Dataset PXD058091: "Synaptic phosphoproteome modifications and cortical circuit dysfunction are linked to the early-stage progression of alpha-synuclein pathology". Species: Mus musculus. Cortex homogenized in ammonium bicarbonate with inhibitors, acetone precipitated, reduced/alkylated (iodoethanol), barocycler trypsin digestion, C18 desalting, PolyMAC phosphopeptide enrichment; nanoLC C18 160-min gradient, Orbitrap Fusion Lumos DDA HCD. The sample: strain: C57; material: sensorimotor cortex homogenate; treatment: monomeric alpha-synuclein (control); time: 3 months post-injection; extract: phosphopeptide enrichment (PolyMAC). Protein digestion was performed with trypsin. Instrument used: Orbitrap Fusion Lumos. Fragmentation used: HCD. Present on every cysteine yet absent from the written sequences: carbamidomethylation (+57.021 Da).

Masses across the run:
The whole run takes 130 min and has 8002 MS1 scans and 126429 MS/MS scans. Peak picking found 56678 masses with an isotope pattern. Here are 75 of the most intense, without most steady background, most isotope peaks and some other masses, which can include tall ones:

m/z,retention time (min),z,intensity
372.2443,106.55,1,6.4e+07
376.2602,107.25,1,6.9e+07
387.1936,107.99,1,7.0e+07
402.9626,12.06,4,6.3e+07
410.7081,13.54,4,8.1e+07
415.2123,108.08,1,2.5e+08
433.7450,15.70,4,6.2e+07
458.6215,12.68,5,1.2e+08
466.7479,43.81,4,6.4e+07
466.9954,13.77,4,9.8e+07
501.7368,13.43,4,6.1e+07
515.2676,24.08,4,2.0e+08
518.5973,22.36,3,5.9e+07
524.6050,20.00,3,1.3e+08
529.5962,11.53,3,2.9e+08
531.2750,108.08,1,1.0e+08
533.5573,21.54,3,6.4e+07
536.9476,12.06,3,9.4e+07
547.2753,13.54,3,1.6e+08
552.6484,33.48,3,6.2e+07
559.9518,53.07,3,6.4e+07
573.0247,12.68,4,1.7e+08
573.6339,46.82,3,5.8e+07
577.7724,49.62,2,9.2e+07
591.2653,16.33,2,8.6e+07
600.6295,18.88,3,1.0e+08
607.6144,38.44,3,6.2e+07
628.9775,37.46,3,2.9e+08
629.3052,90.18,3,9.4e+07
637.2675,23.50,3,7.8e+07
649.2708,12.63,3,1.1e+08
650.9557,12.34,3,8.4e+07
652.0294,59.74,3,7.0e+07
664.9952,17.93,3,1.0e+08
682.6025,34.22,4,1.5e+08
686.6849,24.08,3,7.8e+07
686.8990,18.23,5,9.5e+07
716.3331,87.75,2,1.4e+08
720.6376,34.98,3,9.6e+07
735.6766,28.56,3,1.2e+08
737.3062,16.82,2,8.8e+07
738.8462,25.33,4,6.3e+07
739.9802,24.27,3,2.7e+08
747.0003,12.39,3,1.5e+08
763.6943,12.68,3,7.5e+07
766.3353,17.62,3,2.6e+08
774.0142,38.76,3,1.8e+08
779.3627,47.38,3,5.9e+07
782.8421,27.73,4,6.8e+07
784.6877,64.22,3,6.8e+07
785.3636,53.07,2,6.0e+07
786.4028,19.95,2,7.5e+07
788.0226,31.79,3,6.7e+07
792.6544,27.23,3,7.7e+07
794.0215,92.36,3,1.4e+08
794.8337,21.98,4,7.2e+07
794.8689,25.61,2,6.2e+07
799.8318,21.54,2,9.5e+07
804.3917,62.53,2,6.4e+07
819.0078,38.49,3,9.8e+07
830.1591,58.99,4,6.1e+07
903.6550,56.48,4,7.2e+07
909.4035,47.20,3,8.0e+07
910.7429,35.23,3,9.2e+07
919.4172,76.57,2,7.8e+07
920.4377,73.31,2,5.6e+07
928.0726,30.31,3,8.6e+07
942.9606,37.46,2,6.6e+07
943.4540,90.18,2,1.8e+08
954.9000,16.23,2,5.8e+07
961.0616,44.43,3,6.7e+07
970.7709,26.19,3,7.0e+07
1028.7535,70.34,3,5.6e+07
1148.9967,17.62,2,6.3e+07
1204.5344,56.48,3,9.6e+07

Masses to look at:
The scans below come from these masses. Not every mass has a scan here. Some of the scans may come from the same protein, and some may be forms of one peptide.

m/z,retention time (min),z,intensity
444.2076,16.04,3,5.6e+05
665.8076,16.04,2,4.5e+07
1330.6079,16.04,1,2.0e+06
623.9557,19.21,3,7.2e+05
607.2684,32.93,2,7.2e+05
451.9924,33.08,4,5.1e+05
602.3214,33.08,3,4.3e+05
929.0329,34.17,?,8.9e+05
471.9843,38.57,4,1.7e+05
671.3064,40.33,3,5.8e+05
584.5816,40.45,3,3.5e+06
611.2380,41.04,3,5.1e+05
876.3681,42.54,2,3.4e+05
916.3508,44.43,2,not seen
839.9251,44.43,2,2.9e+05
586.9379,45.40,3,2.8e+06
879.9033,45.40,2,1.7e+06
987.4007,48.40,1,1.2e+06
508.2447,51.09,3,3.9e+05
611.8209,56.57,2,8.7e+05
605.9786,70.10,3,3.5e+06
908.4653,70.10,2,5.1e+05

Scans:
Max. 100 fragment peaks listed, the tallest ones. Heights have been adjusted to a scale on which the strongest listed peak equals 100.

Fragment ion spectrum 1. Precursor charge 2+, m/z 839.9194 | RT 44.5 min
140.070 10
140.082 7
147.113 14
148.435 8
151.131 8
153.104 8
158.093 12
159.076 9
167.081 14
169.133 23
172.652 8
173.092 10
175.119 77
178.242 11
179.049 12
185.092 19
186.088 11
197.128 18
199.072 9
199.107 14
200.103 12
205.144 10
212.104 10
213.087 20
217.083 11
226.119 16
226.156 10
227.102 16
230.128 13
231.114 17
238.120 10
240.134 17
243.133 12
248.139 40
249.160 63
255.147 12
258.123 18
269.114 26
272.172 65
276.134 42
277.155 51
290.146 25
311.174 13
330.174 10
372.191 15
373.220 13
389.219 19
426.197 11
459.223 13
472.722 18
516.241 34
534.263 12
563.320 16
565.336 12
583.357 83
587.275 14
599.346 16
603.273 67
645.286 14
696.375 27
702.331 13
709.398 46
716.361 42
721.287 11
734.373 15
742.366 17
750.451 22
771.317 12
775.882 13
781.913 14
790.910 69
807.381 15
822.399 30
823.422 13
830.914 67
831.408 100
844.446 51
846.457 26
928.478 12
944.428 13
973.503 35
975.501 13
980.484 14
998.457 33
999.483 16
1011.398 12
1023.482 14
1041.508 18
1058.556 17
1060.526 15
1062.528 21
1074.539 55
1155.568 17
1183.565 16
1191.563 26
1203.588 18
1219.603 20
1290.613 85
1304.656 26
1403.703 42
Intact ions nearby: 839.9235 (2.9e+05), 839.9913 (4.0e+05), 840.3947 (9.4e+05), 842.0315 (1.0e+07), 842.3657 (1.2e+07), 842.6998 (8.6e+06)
Rank 1: QFLSETEKLSPEDR
Conf.: 99%
Could also be: none
Marked peaks:
175.119  y1
290.146  y2
516.241  y4
603.273  y5
716.361  y6
844.446  y7
973.503  y8
1074.539  y9
1203.588  y10
1290.613  y11
1403.703  y12
775.882  y13++
276.134  b2
389.219  b3
158.093  y1-NH3
258.123  b2-H2O
372.191  b3-NH3
459.223  b4-NH3
587.275  b5-H2O
1058.556  b9-H2O
248.139  a2
830.914  p-H2O++
831.408  p-NH3++

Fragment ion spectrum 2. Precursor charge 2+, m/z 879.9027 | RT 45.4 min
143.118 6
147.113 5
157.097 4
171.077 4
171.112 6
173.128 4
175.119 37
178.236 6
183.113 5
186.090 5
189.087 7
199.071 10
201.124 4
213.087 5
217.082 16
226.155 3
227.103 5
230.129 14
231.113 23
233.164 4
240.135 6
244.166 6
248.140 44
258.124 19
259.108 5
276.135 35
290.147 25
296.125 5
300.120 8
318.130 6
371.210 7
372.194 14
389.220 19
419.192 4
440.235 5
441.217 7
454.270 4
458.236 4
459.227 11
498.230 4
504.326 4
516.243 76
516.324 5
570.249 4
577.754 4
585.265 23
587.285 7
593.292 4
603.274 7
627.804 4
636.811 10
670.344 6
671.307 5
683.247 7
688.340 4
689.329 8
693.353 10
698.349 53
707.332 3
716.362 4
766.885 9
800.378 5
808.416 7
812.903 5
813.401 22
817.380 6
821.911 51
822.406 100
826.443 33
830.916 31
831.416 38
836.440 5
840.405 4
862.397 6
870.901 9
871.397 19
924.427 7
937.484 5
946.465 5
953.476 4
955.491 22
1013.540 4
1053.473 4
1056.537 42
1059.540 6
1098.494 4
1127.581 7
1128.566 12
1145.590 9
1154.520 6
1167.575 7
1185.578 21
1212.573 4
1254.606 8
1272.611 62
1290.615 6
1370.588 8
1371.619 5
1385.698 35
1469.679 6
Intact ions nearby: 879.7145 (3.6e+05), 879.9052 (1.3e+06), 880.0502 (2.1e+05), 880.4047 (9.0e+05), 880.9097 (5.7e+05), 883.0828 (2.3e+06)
Against scan 1, the neutral mass is about 79.97 Da heavier. Recurring here: that scan's b2, b3, y1, y2 and y4. Shifted by that mass: that scan's y5 to 683.247, y7 to 924.427, y8 to 1053.473, y9 to 1154.520, y11 to 1370.588.
Rank 1: QFLSETEKLS(ph)PEDR
Conf.: 99%
Could also be: none
Marked peaks:
175.119  y1
290.147  y2
419.192  y3
516.243  y4
683.247  y5
924.427  y7
1053.473  y8
1154.520  y9
577.754  y9++
1370.588  y11
276.135  b2
389.220  b3
1469.679  b12
498.230  y4-H2O
585.265  y5-H3PO4
698.349  y6-H3PO4
826.443  y7-H3PO4
955.491  y8-H3PO4
1056.537  y9-H3PO4
1185.578  y10-H3PO4
593.292  y10-H3PO4++
1272.611  y11-H3PO4
636.811  y11-H3PO4++
1385.698  y12-H3PO4
693.353  y12-H3PO4++
766.885  y13-H3PO4++
258.124  b2-H2O
259.108  b2-NH3
371.210  b3-H2O
372.194  b3-NH3
458.236  b4-H2O
459.227  b4-NH3
587.285  b5-H2O
688.340  b6-H2O
817.380  b7-H2O
946.465  b8-NH3
1059.540  b9-NH3
1145.590  b10-H3PO4
248.140  a2
830.916  p-H3PO4++
870.901  p-H2O++
871.397  p-NH3++
173.128  int LS-CO
183.113  int LS-H2O
189.087  int SE-CO
199.071  int SE-H2O
201.124  int LS
217.082  int SE
227.103  int PE
300.120  int SET-H2O
318.130  int SET
831.416  p-H3PO4++ isotope

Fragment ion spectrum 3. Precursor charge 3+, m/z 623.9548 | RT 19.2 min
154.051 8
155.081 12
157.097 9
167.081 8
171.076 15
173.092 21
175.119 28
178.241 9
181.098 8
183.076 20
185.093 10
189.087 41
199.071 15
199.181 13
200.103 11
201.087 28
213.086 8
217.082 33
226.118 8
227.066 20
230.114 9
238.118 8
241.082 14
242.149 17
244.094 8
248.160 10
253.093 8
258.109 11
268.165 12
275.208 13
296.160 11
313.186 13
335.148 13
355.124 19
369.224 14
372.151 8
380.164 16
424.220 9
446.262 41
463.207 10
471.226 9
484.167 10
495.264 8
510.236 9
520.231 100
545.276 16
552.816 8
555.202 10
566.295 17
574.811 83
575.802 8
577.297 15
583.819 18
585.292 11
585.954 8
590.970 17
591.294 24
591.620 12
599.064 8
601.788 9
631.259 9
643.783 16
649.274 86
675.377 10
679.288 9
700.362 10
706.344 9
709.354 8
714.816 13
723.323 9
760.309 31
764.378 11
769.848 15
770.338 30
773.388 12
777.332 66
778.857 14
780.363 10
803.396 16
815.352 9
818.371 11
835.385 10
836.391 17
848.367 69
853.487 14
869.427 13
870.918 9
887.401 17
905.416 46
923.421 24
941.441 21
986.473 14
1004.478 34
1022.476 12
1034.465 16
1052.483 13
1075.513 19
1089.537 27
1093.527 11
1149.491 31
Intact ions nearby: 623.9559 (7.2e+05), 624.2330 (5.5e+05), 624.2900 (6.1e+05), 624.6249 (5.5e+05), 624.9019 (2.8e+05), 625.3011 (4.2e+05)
Rank 1: EAIQAAHDSVAQEGQCR
Conf.: 99%
Could also be: none
Marked peaks:
175.119  y1
335.148  y2
463.207  y3
520.231  y4
649.274  y5
777.332  y6
848.367  y7
1034.465  y9
1149.491  y10
643.783  y11++
679.288  y12++
714.816  y13++
778.857  y14++
835.385  y15++
870.918  y16++
201.087  b2
836.391  b8
923.421  b9
1022.476  b10
1093.527  b11
631.259  y5-H2O
760.309  y6-NH3
380.164  y6-H2O++
769.848  y14-H2O++
770.338  y14-NH3++
183.076  b2-H2O
296.160  b3-H2O
424.220  b4-H2O
495.264  b5-H2O
566.295  b6-H2O
818.371  b8-H2O
905.416  b9-H2O
1004.478  b10-H2O
1075.513  b11-H2O
173.092  a2
200.103  int QA
230.114  int QE-CO
242.149  int IQ
253.093  int HD
258.109  int QE
313.186  int AIQ

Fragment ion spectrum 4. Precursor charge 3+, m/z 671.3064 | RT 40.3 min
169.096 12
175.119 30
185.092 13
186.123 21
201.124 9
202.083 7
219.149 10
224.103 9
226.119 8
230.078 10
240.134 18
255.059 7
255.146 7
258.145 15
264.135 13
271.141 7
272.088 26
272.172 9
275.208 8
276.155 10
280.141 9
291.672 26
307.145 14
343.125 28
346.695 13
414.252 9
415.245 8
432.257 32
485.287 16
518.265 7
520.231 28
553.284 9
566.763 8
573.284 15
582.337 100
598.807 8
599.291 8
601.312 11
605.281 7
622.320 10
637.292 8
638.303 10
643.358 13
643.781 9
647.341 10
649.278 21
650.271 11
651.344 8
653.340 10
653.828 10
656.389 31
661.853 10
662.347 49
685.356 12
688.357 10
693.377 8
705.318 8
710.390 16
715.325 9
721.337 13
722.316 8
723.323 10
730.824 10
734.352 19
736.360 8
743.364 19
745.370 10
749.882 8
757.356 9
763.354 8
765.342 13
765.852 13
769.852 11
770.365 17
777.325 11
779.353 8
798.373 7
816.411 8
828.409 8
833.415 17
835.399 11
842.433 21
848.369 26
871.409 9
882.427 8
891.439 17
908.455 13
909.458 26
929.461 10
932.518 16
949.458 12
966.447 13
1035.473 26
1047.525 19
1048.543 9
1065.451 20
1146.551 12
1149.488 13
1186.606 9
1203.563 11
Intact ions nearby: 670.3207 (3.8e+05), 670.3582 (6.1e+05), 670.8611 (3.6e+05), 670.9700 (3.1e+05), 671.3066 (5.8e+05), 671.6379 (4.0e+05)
Relative to scan 3, this peptide measures about 142.05 Da heavier. The peaks in common include scan 3's y1, y4, y5, y6, y7, y10, y11++ and y15++.
Rank 1: (fo)-NEAIQAAHDSVAQEGQCR
Conf.: 85%
Could also be: something unlisted (15%)
Marked peaks:
175.119  y1
520.231  y4
649.278  y5
777.325  y6
848.369  y7
1149.488  y10
643.781  y11++
835.399  y15++
272.088  b2
343.125  b3
1065.451  b10
769.852  y14-H2O++
255.059  b2-NH3
637.292  b6-H2O

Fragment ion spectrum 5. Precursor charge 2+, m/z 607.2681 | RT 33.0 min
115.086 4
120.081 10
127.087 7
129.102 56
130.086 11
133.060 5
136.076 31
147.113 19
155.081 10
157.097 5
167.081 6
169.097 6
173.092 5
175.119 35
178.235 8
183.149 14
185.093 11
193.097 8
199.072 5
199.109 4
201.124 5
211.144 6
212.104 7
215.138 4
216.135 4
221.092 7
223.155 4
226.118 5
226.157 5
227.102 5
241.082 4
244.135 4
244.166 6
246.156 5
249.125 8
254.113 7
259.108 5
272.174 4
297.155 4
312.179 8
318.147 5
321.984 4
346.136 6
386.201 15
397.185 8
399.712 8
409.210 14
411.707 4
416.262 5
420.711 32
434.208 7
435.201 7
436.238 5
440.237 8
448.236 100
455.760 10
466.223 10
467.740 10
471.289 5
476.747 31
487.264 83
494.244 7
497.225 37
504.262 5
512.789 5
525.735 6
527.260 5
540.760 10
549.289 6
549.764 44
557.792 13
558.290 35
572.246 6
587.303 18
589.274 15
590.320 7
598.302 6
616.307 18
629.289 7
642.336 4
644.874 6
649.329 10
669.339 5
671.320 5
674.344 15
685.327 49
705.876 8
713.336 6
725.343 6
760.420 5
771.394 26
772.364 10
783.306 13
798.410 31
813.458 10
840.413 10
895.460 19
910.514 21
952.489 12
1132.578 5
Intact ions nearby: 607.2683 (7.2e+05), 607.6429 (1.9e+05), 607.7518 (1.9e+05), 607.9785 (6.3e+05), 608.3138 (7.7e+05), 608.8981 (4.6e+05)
Rank 1: YGPLS(ph)EPGSAR
Conf.: 99%
Could also be: none
Marked peaks:
175.119  y1
246.156  y2
487.264  y5
244.135  y5++
616.307  y6
783.306  y7
497.225  y9++
525.735  y10++
221.092  b2
318.147  b3
598.302  y6-H2O
685.327  y7-H3PO4
798.410  y8-H3PO4
399.712  y8-H3PO4++
895.460  y9-H3PO4
448.236  y9-H3PO4++
952.489  y10-H3PO4
476.747  y10-H3PO4++
629.289  b6-H3PO4
193.097  a2
127.087  int GP-CO
155.081  int GP
183.149  int PL-CO
199.109  int EP-CO
211.144  int PL
227.102  int EP
136.076  imm(Y)

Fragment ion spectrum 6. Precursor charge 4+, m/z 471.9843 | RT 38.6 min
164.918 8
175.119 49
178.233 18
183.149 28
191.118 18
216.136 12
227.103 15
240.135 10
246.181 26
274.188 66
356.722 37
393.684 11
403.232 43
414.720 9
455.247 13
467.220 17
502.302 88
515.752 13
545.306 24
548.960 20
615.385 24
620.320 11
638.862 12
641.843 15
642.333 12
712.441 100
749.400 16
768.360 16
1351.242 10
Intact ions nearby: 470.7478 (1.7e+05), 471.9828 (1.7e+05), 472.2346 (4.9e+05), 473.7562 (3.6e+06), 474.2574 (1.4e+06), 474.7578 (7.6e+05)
Rank 1: AAFSKDES(ph)KEPIVEVR
Conf.: 85%
Could also be: AAFS(ph)KDESKEPIVEVR (15%)
The doubt is over which residue is modified.
Marked peaks (best match):
175.119  y1
274.188  y2
403.232  y3
502.302  y4
615.385  y5
712.441  y6
356.722  y6++
641.843  y11-H3PO4++
749.400  y13-H3PO4++
216.136  int SK
227.103  int EP

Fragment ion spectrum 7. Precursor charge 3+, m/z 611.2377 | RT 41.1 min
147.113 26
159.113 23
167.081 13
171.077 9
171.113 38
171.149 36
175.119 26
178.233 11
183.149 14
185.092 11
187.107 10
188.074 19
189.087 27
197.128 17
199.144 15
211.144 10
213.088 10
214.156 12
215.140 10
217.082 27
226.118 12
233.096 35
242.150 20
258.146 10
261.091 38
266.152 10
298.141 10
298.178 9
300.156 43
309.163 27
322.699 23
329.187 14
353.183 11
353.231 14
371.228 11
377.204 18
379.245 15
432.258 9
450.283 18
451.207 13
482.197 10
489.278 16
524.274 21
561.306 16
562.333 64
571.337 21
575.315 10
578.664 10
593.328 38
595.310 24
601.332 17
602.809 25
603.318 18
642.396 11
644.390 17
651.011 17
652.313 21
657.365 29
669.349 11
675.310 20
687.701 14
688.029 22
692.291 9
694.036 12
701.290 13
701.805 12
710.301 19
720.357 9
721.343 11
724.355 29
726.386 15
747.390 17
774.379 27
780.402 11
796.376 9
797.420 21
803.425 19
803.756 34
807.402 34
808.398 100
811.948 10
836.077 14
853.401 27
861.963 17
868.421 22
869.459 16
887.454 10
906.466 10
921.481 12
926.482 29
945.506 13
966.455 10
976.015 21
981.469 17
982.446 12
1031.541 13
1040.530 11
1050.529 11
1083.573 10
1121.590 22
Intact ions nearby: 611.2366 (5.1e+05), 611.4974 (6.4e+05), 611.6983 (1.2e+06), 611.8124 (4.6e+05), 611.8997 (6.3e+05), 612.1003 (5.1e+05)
Rank 1: VVSS(ph)TS(ph)EEEEAFTEK
Conf.: 20%
Could also be: VVS(ph)S(ph)TSEEEEAFTEK (15%); VVS(ph)STS(ph)EEEEAFTEK (15%); VVSST(ph)S(ph)EEEEAFTEK (10%); something unlisted (40%)
The doubt is over which residue is modified.
Marked peaks (best match):
147.113  y1
377.204  y3
524.274  y4
595.310  y5
724.355  y6
853.401  y7
982.446  y8
199.144  b2
258.146  y2-H2O
171.149  a2

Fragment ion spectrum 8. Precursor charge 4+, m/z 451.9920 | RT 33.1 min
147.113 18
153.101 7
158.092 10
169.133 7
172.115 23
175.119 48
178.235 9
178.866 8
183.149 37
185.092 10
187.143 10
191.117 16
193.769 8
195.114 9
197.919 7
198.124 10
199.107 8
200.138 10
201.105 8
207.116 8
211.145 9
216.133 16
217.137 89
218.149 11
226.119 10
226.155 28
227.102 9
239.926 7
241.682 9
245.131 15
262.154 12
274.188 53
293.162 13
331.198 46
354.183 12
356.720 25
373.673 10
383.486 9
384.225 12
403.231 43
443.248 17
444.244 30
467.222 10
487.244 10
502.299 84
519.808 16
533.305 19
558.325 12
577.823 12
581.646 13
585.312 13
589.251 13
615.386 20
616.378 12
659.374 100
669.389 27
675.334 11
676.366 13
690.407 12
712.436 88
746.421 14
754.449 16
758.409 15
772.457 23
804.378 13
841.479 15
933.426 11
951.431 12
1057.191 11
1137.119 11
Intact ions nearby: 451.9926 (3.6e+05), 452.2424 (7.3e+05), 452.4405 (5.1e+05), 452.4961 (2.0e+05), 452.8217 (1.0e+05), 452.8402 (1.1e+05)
Compared with scan 6, the neutral mass is about 79.97 Da lighter. The peaks in common include that scan's y1, y2, y3, y4, y5, y6 and y6++.
Rank 1: AAFSKDESKEPIVEVR
Conf.: 99%
Could also be: none
Marked peaks:
175.119  y1
274.188  y2
403.231  y3
502.299  y4
615.386  y5
712.436  y6
356.720  y6++
841.479  y7
758.409  y13++
158.092  y1-NH3
519.808  y9-H2O++
262.154  a3
Likely co-fragmented peptide: MLTINPSK (2+, m/z 452.25): y1 147.113, b2 245.131, y3 331.198, y5 558.325, y6 659.374, y7 772.457

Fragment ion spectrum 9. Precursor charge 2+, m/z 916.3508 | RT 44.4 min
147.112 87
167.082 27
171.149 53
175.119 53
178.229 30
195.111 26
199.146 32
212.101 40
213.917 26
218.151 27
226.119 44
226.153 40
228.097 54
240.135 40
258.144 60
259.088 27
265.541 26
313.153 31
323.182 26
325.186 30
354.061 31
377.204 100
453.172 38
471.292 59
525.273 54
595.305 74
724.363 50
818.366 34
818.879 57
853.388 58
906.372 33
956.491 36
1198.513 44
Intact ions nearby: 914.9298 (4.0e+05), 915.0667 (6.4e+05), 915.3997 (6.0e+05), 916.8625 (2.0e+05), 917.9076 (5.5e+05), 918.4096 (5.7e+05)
Rank 1: VVS(ph)S(ph)TSEEEEAFTEK
Conf.: 55%
Could also be: VVS(ph)ST(ph)SEEEEAFTEK (20%); VVSS(ph)T(ph)SEEEEAFTEK (10%); VVSS(ph)TS(ph)EEEEAFTEK (5%)
The doubt is over which residue is modified.
Marked peaks (best match):
147.112  y1
377.204  y3
595.305  y5
724.363  y6
853.388  y7
1198.513  y10
199.146  b2
258.144  y2-H2O
171.149  a2

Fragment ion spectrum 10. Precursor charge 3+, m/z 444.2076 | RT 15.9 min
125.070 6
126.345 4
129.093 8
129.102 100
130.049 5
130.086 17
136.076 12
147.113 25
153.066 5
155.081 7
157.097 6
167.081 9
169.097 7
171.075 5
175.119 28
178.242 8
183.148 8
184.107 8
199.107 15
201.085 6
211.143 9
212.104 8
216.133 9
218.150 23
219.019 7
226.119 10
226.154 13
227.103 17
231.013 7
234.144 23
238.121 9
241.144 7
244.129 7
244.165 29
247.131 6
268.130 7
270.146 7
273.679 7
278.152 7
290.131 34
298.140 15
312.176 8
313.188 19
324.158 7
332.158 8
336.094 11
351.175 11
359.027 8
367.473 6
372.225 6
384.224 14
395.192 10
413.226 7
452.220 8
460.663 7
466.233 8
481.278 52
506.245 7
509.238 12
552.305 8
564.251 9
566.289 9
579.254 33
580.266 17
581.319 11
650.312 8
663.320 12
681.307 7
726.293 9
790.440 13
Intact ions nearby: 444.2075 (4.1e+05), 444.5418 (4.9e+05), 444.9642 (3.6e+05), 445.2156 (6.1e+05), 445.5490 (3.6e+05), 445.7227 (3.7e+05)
Rank 1: NPPEAATAPAS(ph)PK
Conf.: 99%
Could also be: none
Marked peaks:
147.113  y1
244.165  y2
579.254  y5
290.131  y5++
212.104  b2
509.238  b5
580.266  b6
681.307  b7
129.102  y1-H2O
130.086  y1-NH3
226.154  y2-H2O
313.188  y3-H3PO4
157.097  y3-H3PO4++
384.224  y4-H3PO4
481.278  y5-H3PO4
241.144  y5-H3PO4++
552.305  y6-H3PO4
663.320  b7-H2O
184.107  a2
226.119  int AAT-H2O
244.129  int AAT
270.146  int TAP
298.140  int PEA
324.158  int PPE
336.094  int PAS(ph)
395.192  int PPEA
466.233  int PPEAA

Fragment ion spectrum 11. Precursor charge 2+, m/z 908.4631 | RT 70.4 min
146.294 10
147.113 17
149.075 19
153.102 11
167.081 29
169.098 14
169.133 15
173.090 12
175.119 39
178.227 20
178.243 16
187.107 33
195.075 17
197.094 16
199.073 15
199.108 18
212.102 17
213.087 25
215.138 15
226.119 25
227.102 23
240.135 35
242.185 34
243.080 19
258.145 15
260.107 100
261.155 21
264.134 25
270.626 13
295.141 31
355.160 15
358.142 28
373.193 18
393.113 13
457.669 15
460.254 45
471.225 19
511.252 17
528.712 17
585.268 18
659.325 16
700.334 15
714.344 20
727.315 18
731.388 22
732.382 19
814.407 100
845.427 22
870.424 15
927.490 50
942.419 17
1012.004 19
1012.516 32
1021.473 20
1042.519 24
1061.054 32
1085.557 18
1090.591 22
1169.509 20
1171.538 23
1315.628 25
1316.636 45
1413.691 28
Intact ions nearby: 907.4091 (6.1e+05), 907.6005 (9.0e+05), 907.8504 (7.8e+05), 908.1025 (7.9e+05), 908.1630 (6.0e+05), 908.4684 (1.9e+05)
Rank 1: MQLKPMEINPEMLNK
Conf.: 99%
Could also be: none
Marked peaks:
147.113  y1
261.155  y2
731.388  y6
845.427  y7
1315.628  y11
260.107  b2
373.193  b3
1085.557  b9
714.344  y6-NH3
243.080  b2-NH3

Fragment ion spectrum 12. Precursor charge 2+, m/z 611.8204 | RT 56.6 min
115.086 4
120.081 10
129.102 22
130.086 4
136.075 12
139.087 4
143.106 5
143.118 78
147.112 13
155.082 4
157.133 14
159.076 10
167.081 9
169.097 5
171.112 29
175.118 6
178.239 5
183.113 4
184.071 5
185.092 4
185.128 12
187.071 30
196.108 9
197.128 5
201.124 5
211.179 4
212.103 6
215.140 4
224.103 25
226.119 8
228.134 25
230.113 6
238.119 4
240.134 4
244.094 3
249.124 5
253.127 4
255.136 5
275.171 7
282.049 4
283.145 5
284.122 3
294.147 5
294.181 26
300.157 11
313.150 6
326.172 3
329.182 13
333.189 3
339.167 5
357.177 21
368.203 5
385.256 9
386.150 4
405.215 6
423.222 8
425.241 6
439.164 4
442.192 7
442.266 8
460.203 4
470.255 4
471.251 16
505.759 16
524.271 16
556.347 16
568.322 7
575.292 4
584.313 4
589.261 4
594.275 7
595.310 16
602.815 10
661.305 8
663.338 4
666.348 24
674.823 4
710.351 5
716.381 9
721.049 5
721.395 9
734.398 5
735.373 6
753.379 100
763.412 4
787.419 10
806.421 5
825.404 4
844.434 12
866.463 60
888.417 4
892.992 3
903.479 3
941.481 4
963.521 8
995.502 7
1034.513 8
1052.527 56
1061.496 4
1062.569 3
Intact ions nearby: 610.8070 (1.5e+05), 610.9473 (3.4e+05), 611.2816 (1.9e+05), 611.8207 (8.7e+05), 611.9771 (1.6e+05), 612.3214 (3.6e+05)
Rank 1: GLGEISAATEFK
Conf.: 99%
Could also be: none
Marked peaks:
147.112  y1
294.181  y2
423.222  y3
524.271  y4
595.310  y5
666.348  y6
753.379  y7
866.463  y8
995.502  y9
1052.527  y10
171.112  b2
228.134  b3
357.177  b4
470.255  b5
129.102  y1-H2O
130.086  y1-NH3
405.215  y3-H2O
735.373  y7-H2O
1034.513  y10-H2O
339.167  b4-H2O
143.118  a2
329.182  a4
442.266  a5
602.815  p-H2O++
159.076  int SA
183.113  int IS-H2O
187.071  int GE
201.124  int IS
212.103  int SAA-H2O
230.113  int SAA
300.157  int LGE
120.081  imm(F)

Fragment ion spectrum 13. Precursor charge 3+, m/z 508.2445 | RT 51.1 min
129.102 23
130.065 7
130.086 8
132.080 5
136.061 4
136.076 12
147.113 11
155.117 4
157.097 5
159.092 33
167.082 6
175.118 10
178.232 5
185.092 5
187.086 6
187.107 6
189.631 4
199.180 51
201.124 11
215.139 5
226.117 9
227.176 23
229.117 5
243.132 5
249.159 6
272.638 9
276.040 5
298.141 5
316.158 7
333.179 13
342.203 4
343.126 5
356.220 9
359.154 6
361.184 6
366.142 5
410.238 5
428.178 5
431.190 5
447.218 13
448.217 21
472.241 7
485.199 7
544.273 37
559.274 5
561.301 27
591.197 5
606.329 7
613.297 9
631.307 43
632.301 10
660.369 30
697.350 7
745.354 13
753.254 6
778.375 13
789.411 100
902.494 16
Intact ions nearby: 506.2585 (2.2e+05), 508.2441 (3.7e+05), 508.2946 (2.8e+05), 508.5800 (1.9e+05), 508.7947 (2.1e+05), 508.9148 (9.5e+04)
Rank 1: DKDISWFSPNGEK
Conf.: 99%
Could also be: none
Marked peaks:
147.113  y1
333.179  y3
447.218  y4
544.273  y5
272.638  y5++
631.307  y6
316.158  y6++
778.375  y7
359.154  b3
472.241  b4
559.274  b5
745.354  b6
129.102  y1-H2O
130.086  y1-NH3
613.297  y6-H2O
226.117  b2-H2O
159.092  imm(W)
Likely co-fragmented peptide: LLEVLSGER (2+, m/z 508.29): y1 175.118, b2 227.176, b3 356.220, y3 361.184, y4 448.217, y5 561.301, y6 660.369, y7 789.411, y8 902.494

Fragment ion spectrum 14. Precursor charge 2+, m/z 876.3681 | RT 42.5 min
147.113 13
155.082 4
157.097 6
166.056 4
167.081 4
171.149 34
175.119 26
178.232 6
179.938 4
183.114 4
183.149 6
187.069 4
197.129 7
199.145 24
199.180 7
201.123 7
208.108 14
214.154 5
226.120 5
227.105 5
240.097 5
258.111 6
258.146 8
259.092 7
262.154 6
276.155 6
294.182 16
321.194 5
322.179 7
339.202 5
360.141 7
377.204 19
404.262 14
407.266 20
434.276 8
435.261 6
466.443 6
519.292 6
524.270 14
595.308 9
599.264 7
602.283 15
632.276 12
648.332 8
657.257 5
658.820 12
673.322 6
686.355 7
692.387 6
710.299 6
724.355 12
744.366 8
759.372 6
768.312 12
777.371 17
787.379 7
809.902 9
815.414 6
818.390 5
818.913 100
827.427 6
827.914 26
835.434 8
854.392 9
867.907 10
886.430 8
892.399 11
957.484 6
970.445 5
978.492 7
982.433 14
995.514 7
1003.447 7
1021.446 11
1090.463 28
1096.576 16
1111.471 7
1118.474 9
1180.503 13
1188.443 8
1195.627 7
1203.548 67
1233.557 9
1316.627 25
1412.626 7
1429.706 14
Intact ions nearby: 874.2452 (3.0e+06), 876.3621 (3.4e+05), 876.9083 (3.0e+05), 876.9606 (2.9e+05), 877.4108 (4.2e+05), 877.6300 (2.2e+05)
Rank 1: VVSSTS(ph)EEEEAFTEK
Conf.: 65%
Could also be: VVSS(ph)TSEEEEAFTEK (15%); VVSST(ph)SEEEEAFTEK (10%); VVS(ph)STSEEEEAFTEK (5%)
The doubt is over which residue is modified.
Marked peaks (best match):
147.113  y1
276.155  y2
377.204  y3
524.270  y4
595.308  y5
724.355  y6
982.433  y8
1111.471  y9
199.145  b2
258.146  y2-H2O
1180.503  y10-H3PO4
171.149  a2

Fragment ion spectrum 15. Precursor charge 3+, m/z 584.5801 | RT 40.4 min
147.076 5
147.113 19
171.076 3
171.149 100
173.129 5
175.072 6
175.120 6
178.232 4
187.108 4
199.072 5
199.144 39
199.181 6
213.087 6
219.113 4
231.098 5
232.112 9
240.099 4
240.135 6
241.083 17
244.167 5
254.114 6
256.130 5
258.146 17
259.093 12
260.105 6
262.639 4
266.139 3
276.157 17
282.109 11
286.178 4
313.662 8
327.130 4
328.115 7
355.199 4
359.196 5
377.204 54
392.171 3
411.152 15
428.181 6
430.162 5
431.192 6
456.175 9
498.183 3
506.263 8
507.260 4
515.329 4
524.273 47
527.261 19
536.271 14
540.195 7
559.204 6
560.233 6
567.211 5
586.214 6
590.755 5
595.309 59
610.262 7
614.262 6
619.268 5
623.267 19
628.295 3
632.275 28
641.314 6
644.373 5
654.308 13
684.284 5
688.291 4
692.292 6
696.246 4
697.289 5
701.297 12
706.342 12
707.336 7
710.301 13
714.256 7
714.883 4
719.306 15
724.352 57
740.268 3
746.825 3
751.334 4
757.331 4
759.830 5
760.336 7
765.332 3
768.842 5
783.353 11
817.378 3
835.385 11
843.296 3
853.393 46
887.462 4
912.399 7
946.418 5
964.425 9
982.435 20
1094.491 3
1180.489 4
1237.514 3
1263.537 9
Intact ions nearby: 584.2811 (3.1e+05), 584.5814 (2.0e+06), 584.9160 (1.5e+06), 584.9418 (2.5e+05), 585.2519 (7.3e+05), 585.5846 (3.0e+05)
Rank 1: VVSSTS(ph)EEEEAFTEK
Conf.: 65%
Could also be: VVSS(ph)TSEEEEAFTEK (15%); VVSST(ph)SEEEEAFTEK (10%)
The doubt is over which residue is modified.
Marked peaks (best match):
147.113  y1
276.157  y2
377.204  y3
524.273  y4
262.639  y4++
595.309  y5
724.352  y6
853.393  y7
982.435  y8
199.144  b2
286.178  b3
258.146  y2-H2O
359.196  y3-H2O
506.263  y4-H2O
706.342  y6-H2O
835.385  y7-H2O
964.425  y8-H2O
590.755  y10-H3PO4++
355.199  b4-H2O
171.149  a2
147.076  int SS-CO
175.072  int SS
187.108  int VS
213.087  int TE-H2O
219.113  int AF
231.098  int TE
241.083  int EE-H2O
259.093  int EE

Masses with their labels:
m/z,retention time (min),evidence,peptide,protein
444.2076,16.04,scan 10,NPPEAATAPAS(ph)PK,Ncam1
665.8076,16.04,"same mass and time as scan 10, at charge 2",NPPEAATAPAS(ph)PK,Ncam1
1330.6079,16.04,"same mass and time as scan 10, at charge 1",NPPEAATAPAS(ph)PK,Ncam1
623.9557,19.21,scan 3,EAIQAAHDSVAQEGQCR,Uchl1
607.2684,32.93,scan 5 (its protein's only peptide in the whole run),YGPLS(ph)EPGSAR,Wdr13 (rests on one peptide)
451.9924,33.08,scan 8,AAFSKDESKEPIVEVR,Ncam1
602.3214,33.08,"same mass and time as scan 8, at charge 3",AAFSKDESKEPIVEVR,Ncam1
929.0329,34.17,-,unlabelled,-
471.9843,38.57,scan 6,AAFSKDES(ph)KEPIVEVR (site uncertain),Ncam1
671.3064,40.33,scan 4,(fo)-NEAIQAAHDSVAQEGQCR,Uchl1
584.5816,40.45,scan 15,VVSSTS(ph)EEEEAFTEK (site uncertain),Oxr1
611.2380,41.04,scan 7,VVSS(ph)TS(ph)EEEEAFTEK (only a guess),"Oxr1, if the peptide is right"
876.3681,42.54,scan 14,VVSSTS(ph)EEEEAFTEK (site uncertain),Oxr1
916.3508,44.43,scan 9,VVS(ph)S(ph)TSEEEEAFTEK (site uncertain),Oxr1
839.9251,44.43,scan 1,QFLSETEKLSPEDR,Uchl1
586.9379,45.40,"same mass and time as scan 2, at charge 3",QFLSETEKLS(ph)PEDR,Uchl1
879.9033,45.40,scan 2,QFLSETEKLS(ph)PEDR,Uchl1
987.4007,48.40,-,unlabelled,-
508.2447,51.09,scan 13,DKDISWFSPNGEK,Ncam1
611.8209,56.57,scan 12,GLGEISAATEFK,Ncam1
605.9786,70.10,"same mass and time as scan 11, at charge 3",MQLKPMEINPEMLNK,Uchl1
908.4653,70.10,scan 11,MQLKPMEINPEMLNK,Uchl1

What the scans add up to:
- Scans 1, 2, 3, 4 and 11: 4 peptides of Ubiquitin carboxyl-terminal hydrolase isozyme L1 (Uchl1, Q9R0P9). These scans cover residues 1-15, 116-129 and 136-153 of its 223 residues.
- Scans 6, 8, 10, 12 and 13: 4 peptides of Neural cell adhesion molecule 1 (Ncam1, P13595). These scans cover residues 49-61, 584-595, 767-782 and 995-1007 of its 1115 residues.